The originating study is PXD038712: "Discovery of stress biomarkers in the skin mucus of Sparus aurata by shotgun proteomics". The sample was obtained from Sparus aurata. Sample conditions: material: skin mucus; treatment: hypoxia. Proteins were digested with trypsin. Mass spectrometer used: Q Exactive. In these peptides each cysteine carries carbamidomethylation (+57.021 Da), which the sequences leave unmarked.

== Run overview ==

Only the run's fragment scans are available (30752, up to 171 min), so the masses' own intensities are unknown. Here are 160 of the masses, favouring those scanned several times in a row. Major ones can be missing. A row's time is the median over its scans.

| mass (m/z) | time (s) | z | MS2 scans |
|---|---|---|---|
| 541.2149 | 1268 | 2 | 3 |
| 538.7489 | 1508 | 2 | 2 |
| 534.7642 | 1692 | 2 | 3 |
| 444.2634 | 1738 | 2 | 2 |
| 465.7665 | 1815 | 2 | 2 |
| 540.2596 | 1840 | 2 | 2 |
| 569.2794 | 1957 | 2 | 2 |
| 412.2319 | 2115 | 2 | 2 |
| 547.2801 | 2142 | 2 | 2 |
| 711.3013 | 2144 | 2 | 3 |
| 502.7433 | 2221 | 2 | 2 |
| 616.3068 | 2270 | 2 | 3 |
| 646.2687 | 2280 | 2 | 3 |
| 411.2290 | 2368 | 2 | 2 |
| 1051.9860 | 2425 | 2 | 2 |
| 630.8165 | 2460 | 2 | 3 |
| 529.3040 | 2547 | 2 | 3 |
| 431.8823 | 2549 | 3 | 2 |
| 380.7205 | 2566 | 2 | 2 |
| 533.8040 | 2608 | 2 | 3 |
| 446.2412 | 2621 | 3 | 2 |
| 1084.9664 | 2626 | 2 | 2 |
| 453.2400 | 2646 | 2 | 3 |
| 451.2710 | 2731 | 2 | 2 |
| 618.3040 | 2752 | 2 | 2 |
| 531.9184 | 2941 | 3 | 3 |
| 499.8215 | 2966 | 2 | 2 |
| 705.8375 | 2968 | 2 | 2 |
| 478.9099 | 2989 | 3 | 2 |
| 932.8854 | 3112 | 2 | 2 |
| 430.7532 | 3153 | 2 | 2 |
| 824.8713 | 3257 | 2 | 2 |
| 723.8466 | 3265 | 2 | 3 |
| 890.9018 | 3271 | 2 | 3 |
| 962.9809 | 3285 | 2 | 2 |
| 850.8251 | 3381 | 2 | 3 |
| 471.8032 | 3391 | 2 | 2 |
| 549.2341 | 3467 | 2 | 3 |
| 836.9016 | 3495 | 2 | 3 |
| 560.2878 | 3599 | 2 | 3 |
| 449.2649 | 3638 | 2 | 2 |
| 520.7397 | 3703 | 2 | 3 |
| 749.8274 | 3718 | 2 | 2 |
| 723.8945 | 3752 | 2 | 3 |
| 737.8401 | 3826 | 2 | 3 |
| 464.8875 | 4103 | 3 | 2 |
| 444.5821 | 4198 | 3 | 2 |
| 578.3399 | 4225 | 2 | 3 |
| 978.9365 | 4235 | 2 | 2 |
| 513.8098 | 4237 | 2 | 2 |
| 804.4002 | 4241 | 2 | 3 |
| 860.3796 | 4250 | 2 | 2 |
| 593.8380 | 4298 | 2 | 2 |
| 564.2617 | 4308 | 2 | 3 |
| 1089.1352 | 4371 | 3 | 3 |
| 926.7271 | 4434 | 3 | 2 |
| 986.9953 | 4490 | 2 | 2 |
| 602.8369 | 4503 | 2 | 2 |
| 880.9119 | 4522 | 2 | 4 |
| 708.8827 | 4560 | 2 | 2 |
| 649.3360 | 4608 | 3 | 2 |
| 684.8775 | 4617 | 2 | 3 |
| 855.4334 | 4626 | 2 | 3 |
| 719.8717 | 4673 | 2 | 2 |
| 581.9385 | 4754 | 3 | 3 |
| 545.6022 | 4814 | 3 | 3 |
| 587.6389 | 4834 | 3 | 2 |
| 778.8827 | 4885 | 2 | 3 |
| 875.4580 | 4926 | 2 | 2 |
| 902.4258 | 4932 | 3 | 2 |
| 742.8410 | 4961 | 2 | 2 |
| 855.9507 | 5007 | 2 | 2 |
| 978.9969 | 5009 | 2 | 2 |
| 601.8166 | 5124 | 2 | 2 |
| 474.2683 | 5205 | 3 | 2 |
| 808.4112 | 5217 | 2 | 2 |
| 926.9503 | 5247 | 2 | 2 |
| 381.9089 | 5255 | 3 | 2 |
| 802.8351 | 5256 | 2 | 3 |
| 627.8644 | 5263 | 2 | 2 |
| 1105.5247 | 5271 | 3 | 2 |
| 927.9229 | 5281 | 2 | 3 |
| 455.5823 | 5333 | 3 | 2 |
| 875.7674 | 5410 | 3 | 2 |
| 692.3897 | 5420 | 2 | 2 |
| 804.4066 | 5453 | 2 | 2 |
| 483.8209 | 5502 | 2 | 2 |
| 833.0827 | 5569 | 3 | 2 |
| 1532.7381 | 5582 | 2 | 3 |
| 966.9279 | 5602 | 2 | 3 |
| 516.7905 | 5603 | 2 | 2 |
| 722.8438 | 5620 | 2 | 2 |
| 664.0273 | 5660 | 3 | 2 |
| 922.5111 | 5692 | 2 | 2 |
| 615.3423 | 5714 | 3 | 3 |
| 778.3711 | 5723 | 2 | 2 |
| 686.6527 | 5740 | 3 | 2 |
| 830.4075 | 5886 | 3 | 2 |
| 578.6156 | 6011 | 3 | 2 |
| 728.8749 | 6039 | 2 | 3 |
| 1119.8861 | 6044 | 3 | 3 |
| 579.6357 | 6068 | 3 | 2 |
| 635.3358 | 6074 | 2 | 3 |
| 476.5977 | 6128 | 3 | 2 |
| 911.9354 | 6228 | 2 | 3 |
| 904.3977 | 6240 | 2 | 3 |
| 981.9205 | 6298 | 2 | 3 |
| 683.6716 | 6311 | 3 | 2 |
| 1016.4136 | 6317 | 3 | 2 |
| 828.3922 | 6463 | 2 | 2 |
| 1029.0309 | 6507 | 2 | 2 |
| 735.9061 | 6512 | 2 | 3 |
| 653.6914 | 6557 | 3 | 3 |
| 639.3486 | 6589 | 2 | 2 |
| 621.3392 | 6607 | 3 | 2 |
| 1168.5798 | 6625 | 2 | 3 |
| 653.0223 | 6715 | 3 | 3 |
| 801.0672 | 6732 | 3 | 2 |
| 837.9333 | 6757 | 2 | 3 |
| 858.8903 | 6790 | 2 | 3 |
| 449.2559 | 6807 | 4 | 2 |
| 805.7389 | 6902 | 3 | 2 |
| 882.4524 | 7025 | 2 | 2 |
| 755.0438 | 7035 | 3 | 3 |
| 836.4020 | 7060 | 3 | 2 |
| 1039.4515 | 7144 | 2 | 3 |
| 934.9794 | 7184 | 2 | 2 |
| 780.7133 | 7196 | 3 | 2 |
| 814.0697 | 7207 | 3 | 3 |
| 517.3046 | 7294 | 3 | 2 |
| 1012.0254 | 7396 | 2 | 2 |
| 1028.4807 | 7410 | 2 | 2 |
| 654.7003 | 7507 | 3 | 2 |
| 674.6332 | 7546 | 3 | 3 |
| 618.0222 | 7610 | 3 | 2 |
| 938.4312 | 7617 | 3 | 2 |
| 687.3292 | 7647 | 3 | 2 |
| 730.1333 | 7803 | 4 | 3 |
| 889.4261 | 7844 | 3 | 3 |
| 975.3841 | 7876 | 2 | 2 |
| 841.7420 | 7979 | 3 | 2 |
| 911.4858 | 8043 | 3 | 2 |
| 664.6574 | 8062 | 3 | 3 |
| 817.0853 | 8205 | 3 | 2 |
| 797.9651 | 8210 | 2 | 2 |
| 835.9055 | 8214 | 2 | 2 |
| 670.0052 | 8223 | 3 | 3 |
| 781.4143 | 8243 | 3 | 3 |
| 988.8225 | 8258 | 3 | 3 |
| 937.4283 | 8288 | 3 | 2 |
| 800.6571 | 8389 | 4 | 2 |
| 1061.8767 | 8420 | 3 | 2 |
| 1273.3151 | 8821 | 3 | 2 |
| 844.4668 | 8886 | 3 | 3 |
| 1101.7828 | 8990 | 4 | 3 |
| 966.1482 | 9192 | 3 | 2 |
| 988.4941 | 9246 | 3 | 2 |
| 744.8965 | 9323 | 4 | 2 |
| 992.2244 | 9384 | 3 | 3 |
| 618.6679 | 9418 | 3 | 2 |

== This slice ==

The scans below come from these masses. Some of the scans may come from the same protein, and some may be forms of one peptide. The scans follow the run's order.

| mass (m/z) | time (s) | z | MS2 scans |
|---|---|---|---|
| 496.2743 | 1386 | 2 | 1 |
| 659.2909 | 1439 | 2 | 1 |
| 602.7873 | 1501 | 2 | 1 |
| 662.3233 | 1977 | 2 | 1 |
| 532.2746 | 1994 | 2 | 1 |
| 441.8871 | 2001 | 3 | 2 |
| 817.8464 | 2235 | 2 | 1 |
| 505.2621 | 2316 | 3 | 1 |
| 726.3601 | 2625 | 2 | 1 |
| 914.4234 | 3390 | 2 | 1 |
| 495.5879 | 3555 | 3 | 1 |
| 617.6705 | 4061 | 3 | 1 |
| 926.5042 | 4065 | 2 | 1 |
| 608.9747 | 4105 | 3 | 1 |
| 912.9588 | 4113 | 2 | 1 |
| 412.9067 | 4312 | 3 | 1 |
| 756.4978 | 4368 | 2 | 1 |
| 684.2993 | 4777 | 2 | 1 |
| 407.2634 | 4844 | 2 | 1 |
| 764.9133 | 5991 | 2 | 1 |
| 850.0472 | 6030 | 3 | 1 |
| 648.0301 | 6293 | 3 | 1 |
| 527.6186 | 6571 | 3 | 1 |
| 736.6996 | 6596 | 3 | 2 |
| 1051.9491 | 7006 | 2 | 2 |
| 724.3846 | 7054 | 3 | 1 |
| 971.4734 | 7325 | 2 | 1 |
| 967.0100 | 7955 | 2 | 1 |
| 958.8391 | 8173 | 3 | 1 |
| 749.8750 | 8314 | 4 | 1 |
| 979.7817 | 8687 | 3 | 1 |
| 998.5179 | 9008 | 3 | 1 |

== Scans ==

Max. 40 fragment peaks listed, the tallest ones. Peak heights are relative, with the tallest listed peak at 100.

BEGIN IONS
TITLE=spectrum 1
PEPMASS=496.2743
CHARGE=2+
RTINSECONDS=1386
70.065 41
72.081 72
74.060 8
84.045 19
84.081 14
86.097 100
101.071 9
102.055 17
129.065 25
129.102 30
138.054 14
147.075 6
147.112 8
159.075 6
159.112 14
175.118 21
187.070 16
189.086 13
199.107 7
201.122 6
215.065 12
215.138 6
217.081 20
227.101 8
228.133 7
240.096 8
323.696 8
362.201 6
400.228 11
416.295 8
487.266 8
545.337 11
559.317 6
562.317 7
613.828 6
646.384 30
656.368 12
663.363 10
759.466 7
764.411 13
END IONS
Best hit: AGVTTSINTK (high, 99%)
From: Nuclear pore complex protein Nup98-Nup96 (NUP98, A0A671V005)
Identified fragments:
72.081: Imm-V
74.060: Imm-T
84.081: Imm-K-17
86.097: Imm-L/I
101.071: a2
129.065: b2
129.102: y1-18
147.112: y1
189.086: int(TS)
201.122: int(VT)
228.133: b3
362.201: y3
487.266: precursor-18^2
562.317: y5
663.363: y6
764.411: y7

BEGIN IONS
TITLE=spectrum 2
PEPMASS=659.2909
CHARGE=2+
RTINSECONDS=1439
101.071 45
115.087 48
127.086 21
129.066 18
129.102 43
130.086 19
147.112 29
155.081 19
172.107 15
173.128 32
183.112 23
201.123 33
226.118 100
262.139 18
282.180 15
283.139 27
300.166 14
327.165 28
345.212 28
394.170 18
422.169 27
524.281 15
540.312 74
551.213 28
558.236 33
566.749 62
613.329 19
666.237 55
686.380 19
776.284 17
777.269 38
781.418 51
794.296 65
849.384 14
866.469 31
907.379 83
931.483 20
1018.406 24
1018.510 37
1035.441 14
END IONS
Best hit: AGGPQLQDECDK (high, 99%)
From: Poly [ADP-ribose] polymerase (parp14rs1, A0A671VZ19)
Identified fragments:
101.071: a2
127.086: int(GP-28)
129.066: b2
129.102: y1-18
130.086: y1-17
147.112: y1
155.081: int(GP)
226.118: int(PQ)
262.139: y2
283.139: b4
394.170: b5-17
422.169: y3
524.281: b6
551.213: y4
558.236: y9-17^2
566.749: y9^2
666.237: y5
776.284: y6-18
777.269: y6-17
794.296: y6
907.379: y7
1018.406: y8-17
1035.441: y8
Probably co-isolated: KPASAASPAPQTPTQPPAQK (3+), giving y5 540.312, b7 613.329, b9 781.418, y8 866.469

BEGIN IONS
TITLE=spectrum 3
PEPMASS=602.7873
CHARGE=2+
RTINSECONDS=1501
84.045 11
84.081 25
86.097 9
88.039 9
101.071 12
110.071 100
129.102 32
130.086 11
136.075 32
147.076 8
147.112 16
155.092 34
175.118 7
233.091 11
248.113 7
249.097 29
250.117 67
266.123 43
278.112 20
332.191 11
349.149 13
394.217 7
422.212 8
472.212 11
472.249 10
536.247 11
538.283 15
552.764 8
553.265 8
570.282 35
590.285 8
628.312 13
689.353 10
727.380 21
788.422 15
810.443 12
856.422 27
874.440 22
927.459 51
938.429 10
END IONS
Best hit: NYAEVRPNGGQ (high, 99%)
From: Globoside alpha-1,3-N-acetylgalactosaminyltransferase 1-like (LOC115580400, A0A671YBV5)
Identified fragments:
84.045: Imm-E-18
101.071: Imm-Q
136.075: Imm-Y
147.076: y1
250.117: a2
278.112: b2
349.149: b3
472.212: y5
628.312: y6
727.380: y7
856.422: y8
927.459: y9

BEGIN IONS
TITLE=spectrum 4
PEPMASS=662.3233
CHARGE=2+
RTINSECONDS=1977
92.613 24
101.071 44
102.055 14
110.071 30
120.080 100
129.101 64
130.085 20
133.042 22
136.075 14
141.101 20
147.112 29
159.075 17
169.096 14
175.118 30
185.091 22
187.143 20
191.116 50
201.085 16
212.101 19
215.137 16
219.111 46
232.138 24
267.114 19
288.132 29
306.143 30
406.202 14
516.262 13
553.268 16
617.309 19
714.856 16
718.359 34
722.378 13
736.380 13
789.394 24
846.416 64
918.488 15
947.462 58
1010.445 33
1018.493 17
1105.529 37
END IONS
Best hit: FASATGATTFHGR (high, 99%)
From: Small ribosomal subunit protein uS2 (rpsa, Q4QY71)
Identified fragments:
110.071: Imm-H
120.080: Imm-F
159.075: int(AS)
175.118: y1
191.116: a2
219.111: b2
232.138: y2
288.132: b3-18
306.143: b3
516.262: y4
553.268: y11^2
617.309: y5
718.359: y6
789.394: y7
846.416: y8
947.462: y9
1018.493: y10
1105.529: y11

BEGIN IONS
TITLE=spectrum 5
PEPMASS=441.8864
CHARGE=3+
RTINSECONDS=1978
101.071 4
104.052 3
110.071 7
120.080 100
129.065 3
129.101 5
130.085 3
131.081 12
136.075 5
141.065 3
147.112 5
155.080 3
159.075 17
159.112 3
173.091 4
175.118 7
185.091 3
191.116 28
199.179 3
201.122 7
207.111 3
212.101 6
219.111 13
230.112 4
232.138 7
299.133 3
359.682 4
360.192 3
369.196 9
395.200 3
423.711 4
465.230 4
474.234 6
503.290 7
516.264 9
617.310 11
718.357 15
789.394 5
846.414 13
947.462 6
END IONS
Same neutral mass as scan 4, at another charge and at about the same time. The peaks in common include scan 4's y1, y2, y4, y5, y6, y7, y8 and y9.
Best hit: FASATGATTFHGR (high, 99%)
From: Small ribosomal subunit protein uS2 (rpsa, Q4QY71)
Identified fragments:
101.071: int(GA-28)
110.071: Imm-H
120.080: Imm-F
129.065: int(GA)
131.081: int(AS-28)
141.065: int(AS-18)
155.080: int(AT-18)
159.075: int(AS)
173.091: int(AT)
175.118: y1
191.116: a2
212.101: int(ASA-18)
219.111: b2
230.112: int(ASA)
232.138: y2
359.682: y6^2
369.196: y3
395.200: y7^2
423.711: y8^2
465.230: y9-18^2
474.234: y9^2
516.264: y4
617.310: y5
718.357: y6
789.394: y7
846.414: y8
947.462: y9

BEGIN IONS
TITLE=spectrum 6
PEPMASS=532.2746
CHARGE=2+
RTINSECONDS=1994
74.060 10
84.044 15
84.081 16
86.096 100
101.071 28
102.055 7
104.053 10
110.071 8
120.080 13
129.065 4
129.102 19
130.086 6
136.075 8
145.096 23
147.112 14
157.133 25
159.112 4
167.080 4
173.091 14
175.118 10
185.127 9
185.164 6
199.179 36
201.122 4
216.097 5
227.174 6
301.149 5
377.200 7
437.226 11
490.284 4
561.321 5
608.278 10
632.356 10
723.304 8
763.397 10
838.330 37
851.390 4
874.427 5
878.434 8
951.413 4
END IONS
Best hit: TAQMAALTEK (high, 99%)
From: Stathmin (STMN1, A0A671W6H9)
Identified fragments:
74.060: a1
84.044: Imm-E-18
84.081: Imm-K-17
86.096: Imm-L/I
101.071: Imm-Q
102.055: Imm-E
104.053: Imm-M
129.102: y1-18
130.086: y1-17
145.096: a2
147.112: y1
157.133: int(AL-28)
173.091: b2
185.127: int(AL)
301.149: b3
377.200: y3
437.226: y8-18^2
490.284: y4
561.321: y5
632.356: y6
763.397: y7
874.427: y8-17
Probably co-isolated: LIDDTNMSR (2+), giving y1 175.118, b2 227.174, y5 608.278, y6 723.304, y7 838.330, y8 951.413

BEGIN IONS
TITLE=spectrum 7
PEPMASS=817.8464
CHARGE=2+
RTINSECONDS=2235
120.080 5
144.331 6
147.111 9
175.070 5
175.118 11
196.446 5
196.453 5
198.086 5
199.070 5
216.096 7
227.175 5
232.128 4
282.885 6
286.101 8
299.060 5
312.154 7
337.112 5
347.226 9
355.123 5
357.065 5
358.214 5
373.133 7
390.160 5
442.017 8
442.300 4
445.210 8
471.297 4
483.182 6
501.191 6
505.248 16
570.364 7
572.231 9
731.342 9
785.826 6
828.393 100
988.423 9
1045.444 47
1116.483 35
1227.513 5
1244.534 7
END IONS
Best hit: ESSSQAGCPPEGSWR (high, 99%)
From: Lymphocyte antigen 75 (LY75, A0A671XYD7)
Identified fragments:
175.070: int(SS)
175.118: y1
198.086: int(SQ-18)
199.070: b2-18
216.096: int(SQ)
286.101: b3-18
373.133: b4-18
390.160: int(SSSQ)
501.191: b5-18
505.248: y4
572.231: b6-18
731.342: y6
828.393: y7
988.423: y8
1045.444: y9
1116.483: y10
1227.513: y11-17
1244.534: y11

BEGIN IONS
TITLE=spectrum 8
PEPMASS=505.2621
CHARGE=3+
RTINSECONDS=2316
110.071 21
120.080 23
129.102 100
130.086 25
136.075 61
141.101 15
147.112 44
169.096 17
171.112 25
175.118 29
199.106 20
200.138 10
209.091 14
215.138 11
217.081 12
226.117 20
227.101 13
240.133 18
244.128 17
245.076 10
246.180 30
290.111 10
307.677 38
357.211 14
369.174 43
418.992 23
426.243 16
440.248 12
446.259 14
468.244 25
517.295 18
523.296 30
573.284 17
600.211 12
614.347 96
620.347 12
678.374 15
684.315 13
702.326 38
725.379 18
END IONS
Best hit: DKLTDEPTPAAEVK (high, 99%)
From: Poly [ADP-ribose] polymerase (parp14rs1, A0A671VZ19)
Identified fragments:
129.102: y1-18
130.086: y1-17
141.101: int(PA-28)
147.112: y1
169.096: int(PA)
171.112: int(PT-28)
199.106: int(PT)
215.138: int(LT)
217.081: int(TD)
226.117: b2-18
227.101: b2-17
240.133: int(PAA)
244.128: b2
245.076: int(DE)
246.180: y2
307.677: y6^2
357.211: b3
369.174: int(PAAE)
440.248: b4-18
446.259: y4
468.244: int(PAAEV)
517.295: y5
573.284: b5
614.347: y6
684.315: b6-18
702.326: b6

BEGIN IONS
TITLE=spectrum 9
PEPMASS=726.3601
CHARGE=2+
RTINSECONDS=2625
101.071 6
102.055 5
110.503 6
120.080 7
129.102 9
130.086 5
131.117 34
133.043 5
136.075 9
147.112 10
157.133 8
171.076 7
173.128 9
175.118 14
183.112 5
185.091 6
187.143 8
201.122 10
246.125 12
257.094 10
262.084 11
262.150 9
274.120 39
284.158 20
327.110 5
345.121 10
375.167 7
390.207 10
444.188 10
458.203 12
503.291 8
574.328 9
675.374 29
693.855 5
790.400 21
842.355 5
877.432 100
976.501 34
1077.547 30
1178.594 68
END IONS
Best hit: ICTTVSDTAIQSR (high, 99%)
From: non-specific serine/threonine protein kinase (MINK1, A0A671XXG8)
Identified fragments:
101.071: Imm-Q
133.043: Imm-C(cam)
173.128: int(TV-28)
175.118: y1
183.112: int(TV-18)
201.122: int(TV)
246.125: a2
262.084: int(CT)
262.150: y2
274.120: b2
375.167: b3
390.207: y3
458.203: b4-18
503.291: y4
574.328: y5
675.374: y6
790.400: y7
877.432: y8
976.501: y9
1077.547: y10
1178.594: y11

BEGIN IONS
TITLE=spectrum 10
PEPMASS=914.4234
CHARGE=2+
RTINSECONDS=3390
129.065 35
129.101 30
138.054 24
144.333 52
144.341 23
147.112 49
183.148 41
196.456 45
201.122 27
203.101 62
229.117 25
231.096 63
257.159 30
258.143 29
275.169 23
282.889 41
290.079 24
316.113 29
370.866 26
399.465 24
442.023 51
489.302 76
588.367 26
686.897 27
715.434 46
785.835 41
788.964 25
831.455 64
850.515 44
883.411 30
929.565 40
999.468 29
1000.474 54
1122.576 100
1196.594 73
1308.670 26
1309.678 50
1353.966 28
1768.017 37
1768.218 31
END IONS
Best hit: TEECSVYQNEVTIQK (high, 99%)
From: Si:ch211-220f16.2 (A0A671XRT6)
Identified fragments:
129.101: y1-18
147.112: y1
203.101: a2
231.096: b2
257.159: y2-18
258.143: y2-17
275.169: y2
489.302: y4
588.367: y5
831.455: y7
1122.576: y9
1308.670: y11

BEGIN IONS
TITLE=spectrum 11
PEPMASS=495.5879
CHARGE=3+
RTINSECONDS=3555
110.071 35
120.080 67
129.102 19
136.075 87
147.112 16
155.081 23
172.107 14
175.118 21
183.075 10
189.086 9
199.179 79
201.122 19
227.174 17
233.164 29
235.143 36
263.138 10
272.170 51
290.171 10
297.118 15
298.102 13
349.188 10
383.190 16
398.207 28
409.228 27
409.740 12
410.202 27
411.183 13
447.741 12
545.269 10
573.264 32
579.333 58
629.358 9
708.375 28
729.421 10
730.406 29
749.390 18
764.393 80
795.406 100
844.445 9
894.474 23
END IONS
Best hit: QADLYVSEGLHPR (high, 99%)
From: Chaperonin containing TCP1, subunit 6A (zeta 1) (CCT6B, A0A671X5C7)
Identified fragments:
110.071: Imm-H
136.075: Imm-Y
172.107: a2
175.118: y1
183.075: b2-17
235.143: int(YV-28)
263.138: int(YV)
272.170: y2
290.171: y5^2
297.118: b3-18
298.102: b3-17
398.207: y7^2
409.228: y3
410.202: b4-18
411.183: b4-17
447.741: y8^2
573.264: b5-18
579.333: y5
708.375: y6
795.406: y7
894.474: y8

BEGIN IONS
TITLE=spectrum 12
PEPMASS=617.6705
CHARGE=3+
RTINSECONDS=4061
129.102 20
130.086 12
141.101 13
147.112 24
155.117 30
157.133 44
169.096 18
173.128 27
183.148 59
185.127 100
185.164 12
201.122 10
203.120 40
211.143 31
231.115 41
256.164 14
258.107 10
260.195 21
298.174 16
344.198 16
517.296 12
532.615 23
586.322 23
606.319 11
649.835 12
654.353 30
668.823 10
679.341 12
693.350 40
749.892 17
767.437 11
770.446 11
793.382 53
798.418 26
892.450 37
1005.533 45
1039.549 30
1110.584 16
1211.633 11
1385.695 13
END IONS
Best hit: LAAPLSSTAGSQIHQEIK (high, 99%)
From: Lymphocyte antigen 75 (LY75, A0A671XYD7)
Identified fragments:
129.102: y1-18
130.086: y1-17
141.101: int(AP-28)
147.112: y1
157.133: a2
169.096: int(AP)
173.128: int(LS-28)
183.148: int(PL-28)
185.127: b2
201.122: int(LS)
211.143: int(PL)
256.164: b3
258.107: int(QE)
260.195: y2
298.174: int(PLS)
517.296: y4
532.615: y15^3
606.319: y11^2
649.835: y12^2
654.353: y5
693.350: y13^2
749.892: y14^2
767.437: y6
798.418: y15^2
1039.549: y9
1110.584: y10
1211.633: y11
1385.695: y13
Probably co-isolated: VMLVNSMNTVK (2+), giving b2 231.115, b3 344.198, y6 679.341, y7 793.382, y8 892.450, y9 1005.533

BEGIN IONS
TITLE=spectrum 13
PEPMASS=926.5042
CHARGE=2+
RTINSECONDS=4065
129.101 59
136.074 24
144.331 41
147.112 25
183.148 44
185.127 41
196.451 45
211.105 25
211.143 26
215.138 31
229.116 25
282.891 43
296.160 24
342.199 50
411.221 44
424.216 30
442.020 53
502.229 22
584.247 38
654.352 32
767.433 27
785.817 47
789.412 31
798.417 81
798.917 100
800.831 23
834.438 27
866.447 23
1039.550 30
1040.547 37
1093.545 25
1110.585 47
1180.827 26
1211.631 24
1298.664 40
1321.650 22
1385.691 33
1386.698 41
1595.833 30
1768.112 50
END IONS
Best hit: LAAPLSSTAGSQIHQEIK via the M+1 peak (high, 99%)
From: Lymphocyte antigen 75 (LY75, A0A671XYD7)
Identified fragments:
129.101: y1-18
147.112: y1
185.127: b2
654.352: y5
767.433: y6
789.412: y15-18^2
798.417: y15^2
798.917: y15^2 13C
1039.550: y9
1040.547: y9 13C
1093.545: y10-17
1110.585: y10
1211.631: y11
1298.664: y12
1385.691: y13
1386.698: y13 13C
1595.833: y15

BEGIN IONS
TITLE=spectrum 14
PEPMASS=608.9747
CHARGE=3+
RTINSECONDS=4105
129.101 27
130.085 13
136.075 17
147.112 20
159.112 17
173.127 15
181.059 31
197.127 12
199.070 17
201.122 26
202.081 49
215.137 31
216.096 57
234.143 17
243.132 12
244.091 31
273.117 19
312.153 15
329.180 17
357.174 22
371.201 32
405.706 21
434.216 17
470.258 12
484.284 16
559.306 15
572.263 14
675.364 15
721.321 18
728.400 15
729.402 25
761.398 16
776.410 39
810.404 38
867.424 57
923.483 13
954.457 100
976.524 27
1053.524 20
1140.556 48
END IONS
Best hit: SQGADLLSVSGPNDLHSK (high, 99%)
From: Lymphocyte antigen 75 (LY75, A0A671XYD7)
Identified fragments:
129.101: y1-18
130.085: y1-17
147.112: y1
173.127: int(LS-28)
199.070: b2-17
201.122: int(LS)
216.096: b2
234.143: y2
244.091: int(GAD)
273.117: b3
357.174: int(GADL)
371.201: y3
405.706: y7^2
434.216: y8^2
484.284: y4
572.263: b6
810.404: y7
867.424: y8
954.457: y9
1053.524: y10
1140.556: y11

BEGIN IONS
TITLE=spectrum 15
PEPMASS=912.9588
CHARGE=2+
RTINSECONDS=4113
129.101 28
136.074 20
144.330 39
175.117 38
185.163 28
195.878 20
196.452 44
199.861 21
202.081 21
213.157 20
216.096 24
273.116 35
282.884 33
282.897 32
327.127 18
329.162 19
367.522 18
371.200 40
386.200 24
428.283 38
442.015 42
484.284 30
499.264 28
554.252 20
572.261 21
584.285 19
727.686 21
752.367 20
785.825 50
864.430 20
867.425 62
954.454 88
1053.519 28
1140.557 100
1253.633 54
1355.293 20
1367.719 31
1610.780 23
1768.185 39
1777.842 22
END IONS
Same neutral mass as scan 14, at another charge and at about the same time. Recurring here: that scan's b3, b6, y3, y4, y8, y9, y10 and y11.
Best hit: SQGADLLSVSGPNDLHSK (high, 99%)
From: Lymphocyte antigen 75 (LY75, A0A671XYD7)
Identified fragments:
129.101: y1-18
216.096: b2
273.116: b3
327.127: b4-17
371.200: y3
484.284: y4
554.252: b6-18
572.261: b6
867.425: y8
954.454: y9
1053.519: y10
1140.557: y11
1253.633: y12

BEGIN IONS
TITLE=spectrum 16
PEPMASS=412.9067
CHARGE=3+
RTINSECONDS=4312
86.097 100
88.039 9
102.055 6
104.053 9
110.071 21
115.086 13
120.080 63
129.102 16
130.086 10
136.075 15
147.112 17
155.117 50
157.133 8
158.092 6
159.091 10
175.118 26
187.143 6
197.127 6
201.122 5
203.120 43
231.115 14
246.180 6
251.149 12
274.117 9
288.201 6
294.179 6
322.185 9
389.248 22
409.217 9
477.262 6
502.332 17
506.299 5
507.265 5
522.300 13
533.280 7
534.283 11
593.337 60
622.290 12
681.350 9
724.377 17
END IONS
Best hit: LHANADILTIR (high, 99%)
From: Lymphocyte antigen 75 (LY75, A0A671XYD7)
Identified fragments:
86.097: Imm-L/I
88.039: Imm-D
110.071: Imm-H
158.092: y1-17
175.118: y1
251.149: b2
288.201: y2
322.185: b3
389.248: y3
502.332: y4
507.265: b5
622.290: b6

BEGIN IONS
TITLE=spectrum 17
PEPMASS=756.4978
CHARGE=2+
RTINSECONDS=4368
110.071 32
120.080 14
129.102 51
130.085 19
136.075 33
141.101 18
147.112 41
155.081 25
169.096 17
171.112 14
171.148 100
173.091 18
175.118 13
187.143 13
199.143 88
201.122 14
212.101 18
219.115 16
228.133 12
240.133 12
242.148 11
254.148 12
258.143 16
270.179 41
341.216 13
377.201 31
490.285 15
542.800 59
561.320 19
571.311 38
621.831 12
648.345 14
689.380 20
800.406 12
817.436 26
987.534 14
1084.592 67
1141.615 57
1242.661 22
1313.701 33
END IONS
Best hit: none found

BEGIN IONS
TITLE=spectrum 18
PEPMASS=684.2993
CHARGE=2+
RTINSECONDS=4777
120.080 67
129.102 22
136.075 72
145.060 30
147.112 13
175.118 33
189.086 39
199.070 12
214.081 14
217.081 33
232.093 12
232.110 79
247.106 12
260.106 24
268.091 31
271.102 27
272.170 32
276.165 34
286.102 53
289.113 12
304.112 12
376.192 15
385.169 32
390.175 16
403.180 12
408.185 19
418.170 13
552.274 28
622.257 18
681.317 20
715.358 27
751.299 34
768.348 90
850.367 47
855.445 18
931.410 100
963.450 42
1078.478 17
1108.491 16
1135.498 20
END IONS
Best hit: SGSGFYSEFETR via the M+1 peak (fairly high, 90%)
From: Desmoglein-2-like (LOC115592030, A0A671UTH7)
Identified fragments:
120.080: Imm-F
136.075: Imm-Y
145.060: b2
175.118: y1
214.081: b3-18
232.093: b3
271.102: b4-18
276.165: y2
289.113: b4
418.170: b5-18
552.274: y4
681.317: y5
768.348: y6
931.410: y7
1078.478: y8
1135.498: y9
Probably co-isolated: DTSVIVEMDNSR (2+), giving b2 217.081, b3 304.112, y3 376.192, b4 403.180, y5 622.257, y6 751.299, y7 850.367, y8 963.450

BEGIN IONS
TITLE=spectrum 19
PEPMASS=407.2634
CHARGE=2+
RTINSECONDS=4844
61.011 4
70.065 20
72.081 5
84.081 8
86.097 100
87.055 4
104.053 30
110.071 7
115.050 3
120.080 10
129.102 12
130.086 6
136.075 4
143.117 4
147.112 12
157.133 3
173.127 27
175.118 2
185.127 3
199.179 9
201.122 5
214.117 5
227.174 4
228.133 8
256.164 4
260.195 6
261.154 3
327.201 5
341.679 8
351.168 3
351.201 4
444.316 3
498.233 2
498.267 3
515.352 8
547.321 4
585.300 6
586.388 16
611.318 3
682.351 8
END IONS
Best hit: GGLAAALLK (high, 99%)
From: Poly [ADP-ribose] polymerase (parp14rs1, A0A671VZ19)
Identified fragments:
84.081: Imm-K-17
86.097: Imm-L/I
87.055: a2
115.050: b2
129.102: y1-18
130.086: y1-17
147.112: y1
157.133: int(LA-28)
185.127: int(LA)
199.179: int(LL-28)
214.117: int(AAA)
227.174: int(LL)
228.133: b3
256.164: int(LAA)
260.195: y2
327.201: int(LAAA)
444.316: y4
515.352: y5
586.388: y6
Probably co-isolated: MPSFGFK (2+), giving y3 351.201, y4 498.267, y5 585.300, y6 682.351

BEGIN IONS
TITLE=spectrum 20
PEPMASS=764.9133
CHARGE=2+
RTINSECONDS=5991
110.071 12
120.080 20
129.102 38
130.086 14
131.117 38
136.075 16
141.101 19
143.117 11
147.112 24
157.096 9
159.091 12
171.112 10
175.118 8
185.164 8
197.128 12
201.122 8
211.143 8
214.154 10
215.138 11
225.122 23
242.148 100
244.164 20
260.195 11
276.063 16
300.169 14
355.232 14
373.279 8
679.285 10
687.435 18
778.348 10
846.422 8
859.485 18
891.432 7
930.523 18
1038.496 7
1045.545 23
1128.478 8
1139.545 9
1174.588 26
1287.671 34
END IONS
Best hit: LQIEDAGDSGGILLK (high, 99%)
From: Desmocollin 2 like (DSC2, A0A671Y5D2)
Identified fragments:
129.102: y1-18
130.086: y1-17
143.117: int(GI-28)
147.112: y1
171.112: int(GI)
214.154: a2
225.122: b2-17
242.148: b2
260.195: y2
355.232: b3
373.279: y3
687.435: y7
859.485: y9
930.523: y10
1045.545: y11
1174.588: y12
1287.671: y13

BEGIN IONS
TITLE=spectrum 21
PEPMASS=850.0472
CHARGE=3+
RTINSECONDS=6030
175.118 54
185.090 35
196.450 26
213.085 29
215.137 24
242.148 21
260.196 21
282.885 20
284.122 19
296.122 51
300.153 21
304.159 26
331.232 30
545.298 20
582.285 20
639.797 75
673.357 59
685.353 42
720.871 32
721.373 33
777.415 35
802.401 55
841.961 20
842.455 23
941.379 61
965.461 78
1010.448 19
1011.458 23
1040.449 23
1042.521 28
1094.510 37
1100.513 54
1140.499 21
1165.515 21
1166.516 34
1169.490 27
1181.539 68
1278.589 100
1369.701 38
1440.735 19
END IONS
Best hit: LGPADQEDDVETPSEYEQQLER (high, 99%)
From: Nuclear pore complex protein Nup98-Nup96 (NUP98, A0A671V005)
Identified fragments:
175.118: y1
185.090: int(PS)
242.148: int(QL)
284.122: int(PAD)
304.159: y2
545.298: y4
582.285: b6
639.797: y10^2
673.357: y5
802.401: y6
941.379: b9
965.461: y7
1040.449: b10
1094.510: y8
1169.490: b11
1181.539: y9
1278.589: y10
Probably co-isolated: SKQEALRNDLVDALK (2+), giving y2 260.196, y3 331.232, b9 1042.521, b12 1369.701, b13 1440.735

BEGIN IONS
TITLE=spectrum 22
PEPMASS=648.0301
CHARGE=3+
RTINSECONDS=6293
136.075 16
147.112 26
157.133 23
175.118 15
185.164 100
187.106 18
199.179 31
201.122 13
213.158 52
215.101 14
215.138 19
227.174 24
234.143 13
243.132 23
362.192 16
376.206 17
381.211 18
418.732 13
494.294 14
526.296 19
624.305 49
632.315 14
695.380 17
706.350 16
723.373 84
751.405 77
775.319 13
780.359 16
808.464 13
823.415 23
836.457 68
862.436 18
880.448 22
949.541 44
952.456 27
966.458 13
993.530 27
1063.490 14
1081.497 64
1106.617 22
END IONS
Best hit: (ac)-ARPEQVLLLEPQHELK (high, 99%)
From: VAMP (vesicle-associated membrane protein)-associated protein B and C (VAPB, A0A671TZ46)
Identified fragments:
147.112: y1
185.164: int(VL-28)
199.179: int(LL-28)
213.158: int(VL)
215.138: int(LE-28)
227.174: int(LL)
243.132: int(LE)
362.192: b6^2
376.206: y6^2
418.732: b7^2
526.296: y4
624.305: b5
695.380: a6
706.350: b6-17
723.373: b6
751.405: y6
808.464: a7
836.457: b7
862.436: y7-18
880.448: y7
949.541: b8
993.530: y8
1106.617: y9

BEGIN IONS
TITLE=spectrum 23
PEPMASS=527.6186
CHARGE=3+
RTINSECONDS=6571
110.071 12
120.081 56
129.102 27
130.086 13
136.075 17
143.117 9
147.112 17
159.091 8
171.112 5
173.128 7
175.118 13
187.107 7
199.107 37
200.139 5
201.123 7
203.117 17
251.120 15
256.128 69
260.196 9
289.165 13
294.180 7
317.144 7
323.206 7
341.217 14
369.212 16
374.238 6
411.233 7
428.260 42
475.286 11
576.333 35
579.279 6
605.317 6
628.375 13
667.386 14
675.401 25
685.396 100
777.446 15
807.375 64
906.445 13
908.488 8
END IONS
Best hit: FRGPFSDVVTTNLK (high, 99%)
From: VAMP (vesicle-associated membrane protein)-associated protein B and C (VAPB, A0A671TZ46)
Identified fragments:
120.081: Imm-F
129.102: y1-18
130.086: y1-17
147.112: y1
260.196: y2
317.144: int(TTN)
374.238: y3
475.286: y4
576.333: y5
605.317: b5
675.401: y6
807.375: b7
906.445: b8

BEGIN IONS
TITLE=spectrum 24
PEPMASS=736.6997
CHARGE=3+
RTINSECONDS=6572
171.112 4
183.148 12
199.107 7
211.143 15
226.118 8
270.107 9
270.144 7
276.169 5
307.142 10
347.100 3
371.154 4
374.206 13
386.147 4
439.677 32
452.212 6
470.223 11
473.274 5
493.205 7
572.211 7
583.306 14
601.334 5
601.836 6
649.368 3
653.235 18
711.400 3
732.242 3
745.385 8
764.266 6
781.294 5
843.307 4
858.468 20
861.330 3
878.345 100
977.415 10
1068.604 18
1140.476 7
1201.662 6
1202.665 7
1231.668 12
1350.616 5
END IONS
Best hit: FKPGDTVIPLYVPQCGECK (high, 99%)
From: Alcohol dehydrogenase class-3 (P79896)
Identified fragments:
183.148: int(IP-28)
211.143: int(IP)
226.118: int(PQ)
270.107: int(PGD)
276.169: b2
307.142: y2
347.100: int(CGE)
371.154: int(PGDT)
374.206: int(PLY)
386.147: int(PQC)
439.677: y7^2
470.223: int(PGDTV)
473.274: int(PLYV)
493.205: y4
572.211: int(PQCGE)
583.306: int(PGDTVI)
653.235: y5
732.242: int(PQCGEC)
745.385: b7
764.266: y6-17
781.294: y6
858.468: b8
878.345: y7
977.415: y8
1068.604: b10
1140.476: y9
1231.668: b11
1350.616: y11

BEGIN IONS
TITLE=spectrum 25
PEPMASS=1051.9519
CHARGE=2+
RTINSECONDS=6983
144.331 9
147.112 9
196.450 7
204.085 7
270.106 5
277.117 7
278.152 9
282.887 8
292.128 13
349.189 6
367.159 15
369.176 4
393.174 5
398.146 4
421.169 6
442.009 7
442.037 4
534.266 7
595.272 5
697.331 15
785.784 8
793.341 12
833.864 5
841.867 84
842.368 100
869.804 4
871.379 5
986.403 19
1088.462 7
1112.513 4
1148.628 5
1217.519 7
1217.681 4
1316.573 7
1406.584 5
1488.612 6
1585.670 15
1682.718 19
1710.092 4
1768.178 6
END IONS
Best hit: SGFEPPGDVEFEDYGQAMK (high, 99%)
From: Formin binding protein 1 (FNBP1, A0A671X658)
Identified fragments:
147.112: y1
270.106: int(PGD)
277.117: int(FE)
278.152: y2
292.128: b3
349.189: y3
367.159: int(PPGD)
369.176: int(PGDV)
393.174: a4
421.169: b4
534.266: y5
595.272: int(PPGDVE)
697.331: y6
793.341: y14^2
841.867: y15^2
842.368: y15^2 13C
1088.462: y9
1316.573: y11
1488.612: y13
1585.670: y14
1682.718: y15

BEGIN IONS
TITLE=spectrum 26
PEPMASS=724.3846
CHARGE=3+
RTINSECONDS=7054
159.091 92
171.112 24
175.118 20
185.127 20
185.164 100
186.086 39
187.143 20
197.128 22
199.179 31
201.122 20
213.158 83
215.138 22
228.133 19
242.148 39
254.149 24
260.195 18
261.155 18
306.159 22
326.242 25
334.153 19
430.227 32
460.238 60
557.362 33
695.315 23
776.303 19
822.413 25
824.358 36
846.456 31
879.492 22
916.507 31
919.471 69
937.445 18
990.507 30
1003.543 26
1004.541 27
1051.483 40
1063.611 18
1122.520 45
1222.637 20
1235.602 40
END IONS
Best hit: GKPLSIEEVEVAPPNAHEVR (fairly high, 90%)
From: Alcohol dehydrogenase class-3 (P79896)
Identified fragments:
175.118: y1
242.148: b5^2
460.238: y8^2
822.413: y7
919.471: y8
990.507: y9

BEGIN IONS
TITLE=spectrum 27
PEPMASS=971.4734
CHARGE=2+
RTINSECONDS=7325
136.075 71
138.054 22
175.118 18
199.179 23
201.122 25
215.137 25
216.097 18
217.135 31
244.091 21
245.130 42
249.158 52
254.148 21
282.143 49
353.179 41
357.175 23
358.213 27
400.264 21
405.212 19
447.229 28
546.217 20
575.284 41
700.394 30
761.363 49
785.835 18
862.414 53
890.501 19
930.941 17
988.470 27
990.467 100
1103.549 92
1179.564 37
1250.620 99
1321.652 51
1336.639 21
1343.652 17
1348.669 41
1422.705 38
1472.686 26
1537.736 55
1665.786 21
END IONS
Best hit: YLQDTAFLQTWQTNGR (high, 99%)
From: Desmocollin 2 like (DSC2, A0A671Y5D2)
Identified fragments:
136.075: Imm-Y
175.118: y1
216.097: int(TN)
244.091: int(QD)
249.158: a2
357.175: int(LQD)
405.212: b3
447.229: y4
575.284: y5
761.363: y6
862.414: y7
990.467: y8
1103.549: y9
1250.620: y10
1321.652: y11
1422.705: y12
1537.736: y13
1665.786: y14

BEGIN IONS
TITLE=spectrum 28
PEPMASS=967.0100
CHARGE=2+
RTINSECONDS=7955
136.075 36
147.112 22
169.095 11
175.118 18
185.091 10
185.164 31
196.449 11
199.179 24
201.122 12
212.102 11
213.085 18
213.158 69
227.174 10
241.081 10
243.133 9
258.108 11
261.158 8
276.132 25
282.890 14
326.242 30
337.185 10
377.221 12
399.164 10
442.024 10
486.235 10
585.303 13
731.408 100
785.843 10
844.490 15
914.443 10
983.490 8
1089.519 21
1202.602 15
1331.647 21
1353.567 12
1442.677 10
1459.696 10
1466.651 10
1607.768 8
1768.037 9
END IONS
Best hit: unidentified

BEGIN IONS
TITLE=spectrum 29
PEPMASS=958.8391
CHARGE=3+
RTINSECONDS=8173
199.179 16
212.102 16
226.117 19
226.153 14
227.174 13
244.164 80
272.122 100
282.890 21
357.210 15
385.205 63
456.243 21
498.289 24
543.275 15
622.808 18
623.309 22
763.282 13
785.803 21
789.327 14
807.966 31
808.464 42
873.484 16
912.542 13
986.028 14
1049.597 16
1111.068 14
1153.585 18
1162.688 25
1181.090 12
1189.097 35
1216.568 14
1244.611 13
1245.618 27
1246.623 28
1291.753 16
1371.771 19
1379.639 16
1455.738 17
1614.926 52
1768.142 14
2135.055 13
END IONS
Best hit: AAELIASCAQNMPQVQLHLLSNGALPK (fairly high, 90%)
From: Hsp70-binding protein 1 (HSPBP1, A0A671VRU3)
Identified fragments:
199.179: int(LI-28)
226.117: int(PQ)
226.153: y2-18
227.174: int(LI)
244.164: y2
272.122: b3
357.210: a4
385.205: b4
498.289: b5
807.966: y15^2
808.464: y15^2 13C
873.484: y16^2
912.542: y9
986.028: y18-17^2
1049.597: y10
1153.585: y21^2
1162.688: y11
1189.097: y22^2
1614.926: y15

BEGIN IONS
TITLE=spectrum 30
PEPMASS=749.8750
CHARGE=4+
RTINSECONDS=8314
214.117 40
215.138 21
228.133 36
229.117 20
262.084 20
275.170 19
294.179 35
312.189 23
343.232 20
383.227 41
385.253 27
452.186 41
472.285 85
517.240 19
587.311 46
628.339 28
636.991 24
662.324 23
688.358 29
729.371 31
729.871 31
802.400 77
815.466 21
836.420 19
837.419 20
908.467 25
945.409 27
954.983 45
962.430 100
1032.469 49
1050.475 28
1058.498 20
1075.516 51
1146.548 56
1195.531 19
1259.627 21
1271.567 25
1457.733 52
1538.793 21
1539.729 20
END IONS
Best hit: ADHQPLTEASYVNIPTIALCNTDSPLR (high, 99%)
From: Small ribosomal subunit protein uS2 (rpsa, Q4QY71)
Identified fragments:
214.117: int(VN)
215.138: int(LT)
228.133: y4-17^2
294.179: int(PLT-18)
312.189: int(PLT)
383.227: int(PTIA)
385.253: y3
452.186: b4
472.285: y4
587.311: y5
662.324: b6
688.358: y6
729.371: y13^2
729.871: y13^2 13C
802.400: y7
945.409: y8-17
962.430: y8
1032.469: b10-18
1050.475: b10
1075.516: y9
1146.548: y10
1195.531: b11-18
1259.627: y11
1457.733: y13
1539.729: b14

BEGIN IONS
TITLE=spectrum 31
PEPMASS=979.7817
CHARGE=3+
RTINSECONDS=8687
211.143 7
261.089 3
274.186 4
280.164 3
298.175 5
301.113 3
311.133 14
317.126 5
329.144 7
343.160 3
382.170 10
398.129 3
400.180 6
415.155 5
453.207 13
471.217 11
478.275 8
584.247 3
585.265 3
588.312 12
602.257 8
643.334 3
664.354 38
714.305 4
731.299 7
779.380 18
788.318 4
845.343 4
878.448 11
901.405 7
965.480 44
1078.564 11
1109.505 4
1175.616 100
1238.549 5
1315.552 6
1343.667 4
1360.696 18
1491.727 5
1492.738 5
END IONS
Best hit: EAQAAMEGLNGQDMMGQPISVDWGFVR (high, 99%)
From: RNA-binding protein 8A (RBM8A, A0A671W9X2)
Identified fragments:
211.143: int(PI)
261.089: int(ME)
274.186: y2
280.164: int(PIS-18)
298.175: int(PIS)
301.113: int(GQD)
311.133: b3-18
317.126: int(MGQ)
329.144: b3
382.170: b4-18
400.180: b4
415.155: int(NGQD)
453.207: b5-18
471.217: b5
478.275: y4
584.247: b6-18
588.312: y10^2
602.257: b6
643.334: y11-18^2
664.354: y5
731.299: b7
779.380: y6
788.318: b8
878.448: y7
901.405: b9
965.480: y8
1078.564: y9
1175.616: y10
1315.552: b13
1343.667: y12-17
1360.696: y12
1491.727: y13
1492.738: y13 13C

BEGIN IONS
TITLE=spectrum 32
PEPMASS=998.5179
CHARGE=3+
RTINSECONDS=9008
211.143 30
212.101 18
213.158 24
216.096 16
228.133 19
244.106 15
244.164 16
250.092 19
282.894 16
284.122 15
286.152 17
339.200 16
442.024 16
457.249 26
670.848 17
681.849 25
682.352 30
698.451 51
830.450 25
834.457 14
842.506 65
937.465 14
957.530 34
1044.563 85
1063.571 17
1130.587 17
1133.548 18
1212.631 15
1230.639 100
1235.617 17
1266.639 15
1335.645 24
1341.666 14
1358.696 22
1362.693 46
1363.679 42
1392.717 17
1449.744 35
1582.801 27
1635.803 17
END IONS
Best hit: VWIGLHQLDTTQGWQWSDGSPLSILR (fairly high, 90%)
From: Lymphocyte antigen 75 (LY75, A0A671XYD7)
Identified fragments:
211.143: int(PL)
244.106: int(GW)
286.152: b2
670.848: y12-18^2
698.451: y6
834.457: b7
842.506: y8
957.530: y9
1044.563: y10
1212.631: y11-18
1230.639: y11
1341.666: y12-17
1358.696: y12
1392.717: b12
1449.744: b13
1635.803: b14

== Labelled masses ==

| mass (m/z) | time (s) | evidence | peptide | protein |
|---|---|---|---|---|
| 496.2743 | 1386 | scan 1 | AGVTTSINTK | NUP98 |
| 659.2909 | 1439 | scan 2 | AGGPQLQDECDK | parp14rs1 |
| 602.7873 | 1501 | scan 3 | NYAEVRPNGGQ | Globoside alpha-1,3-N-acetylgalactosaminyltransferase 1-like (A0A671YBV5) |
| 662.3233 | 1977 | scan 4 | FASATGATTFHGR | rpsa |
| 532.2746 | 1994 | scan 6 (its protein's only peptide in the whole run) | TAQMAALTEK | STMN1 (rests on one peptide) |
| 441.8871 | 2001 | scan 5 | FASATGATTFHGR | rpsa |
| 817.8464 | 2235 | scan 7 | ESSSQAGCPPEGSWR | LY75 |
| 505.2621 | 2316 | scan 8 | DKLTDEPTPAAEVK | parp14rs1 |
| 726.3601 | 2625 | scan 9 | ICTTVSDTAIQSR | MINK1 |
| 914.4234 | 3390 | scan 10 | TEECSVYQNEVTIQK | Si:ch211-220f16.2 (A0A671XRT6) |
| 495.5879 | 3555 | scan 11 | QADLYVSEGLHPR | CCT6B |
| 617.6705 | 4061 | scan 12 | LAAPLSSTAGSQIHQEIK | LY75 |
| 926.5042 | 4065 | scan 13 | LAAPLSSTAGSQIHQEIK via the M+1 peak | LY75 |
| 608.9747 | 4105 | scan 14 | SQGADLLSVSGPNDLHSK | LY75 |
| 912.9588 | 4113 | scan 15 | SQGADLLSVSGPNDLHSK | LY75 |
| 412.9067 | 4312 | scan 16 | LHANADILTIR | LY75 |
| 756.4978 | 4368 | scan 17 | not assigned | - |
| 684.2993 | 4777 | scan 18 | SGSGFYSEFETR via the M+1 peak | Desmoglein-2-like (A0A671UTH7) |
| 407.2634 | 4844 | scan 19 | GGLAAALLK | parp14rs1 |
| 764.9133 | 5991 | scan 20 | LQIEDAGDSGGILLK | DSC2 |
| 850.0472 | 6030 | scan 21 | LGPADQEDDVETPSEYEQQLER | NUP98 |
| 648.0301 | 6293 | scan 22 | (ac)-ARPEQVLLLEPQHELK | VAPB |
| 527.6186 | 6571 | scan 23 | FRGPFSDVVTTNLK | VAPB |
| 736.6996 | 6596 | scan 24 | FKPGDTVIPLYVPQCGECK | Alcohol dehydrogenase class-3 (P79896) |
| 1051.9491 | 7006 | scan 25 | SGFEPPGDVEFEDYGQAMK | FNBP1 |
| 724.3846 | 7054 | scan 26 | GKPLSIEEVEVAPPNAHEVR | Alcohol dehydrogenase class-3 (P79896) |
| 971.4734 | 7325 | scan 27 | YLQDTAFLQTWQTNGR | DSC2 |
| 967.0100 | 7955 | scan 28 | not assigned | - |
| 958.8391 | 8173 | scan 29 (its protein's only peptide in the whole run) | AAELIASCAQNMPQVQLHLLSNGALPK | HSPBP1 (rests on one peptide) |
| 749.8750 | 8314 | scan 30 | ADHQPLTEASYVNIPTIALCNTDSPLR | rpsa |
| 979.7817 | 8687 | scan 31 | EAQAAMEGLNGQDMMGQPISVDWGFVR | RBM8A |
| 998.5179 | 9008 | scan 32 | VWIGLHQLDTTQGWQWSDGSPLSILR | LY75 |

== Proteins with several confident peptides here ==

- Scans 1 and 21: 2 peptides of Nuclear pore complex protein Nup98-Nup96 (NUP98, A0A671V005). These scans cover residues 179-188 and 1305-1326 of its 1836 residues.
- Scans 2, 8 and 19: 3 peptides of Poly [ADP-ribose] polymerase (parp14rs1, A0A671VZ19). These scans cover residues 110-123 and 814-834 of its 1783 residues.
- Scans 4, 5 and 30: 2 peptides of Small ribosomal subunit protein uS2 (rpsa, Q4QY71). These scans cover residues 90-102 and 129-155 of its 304 residues.
- Scans 7, 12, 13, 14, 15, 16 and 32: 5 peptides of Lymphocyte antigen 75 (LY75, A0A671XYD7). These scans cover residues 241-258, 271-296, 493-507, 846-863 and 1274-1284 of its 1731 residues.
- Scans 20 and 27: 2 peptides of Desmocollin 2 like (DSC2, A0A671Y5D2). These scans cover residues 699-713 and 813-828 of its 897 residues.
- Scans 22 and 23: 2 peptides of VAMP (vesicle-associated membrane protein)-associated protein B and C (VAPB, A0A671TZ46). These scans cover residues 2-31 of its 243 residues.
- Scans 24 and 26: 2 peptides of Alcohol dehydrogenase class-3 (P79896). These scans cover residues 19-38 and 85-103 of its 376 residues.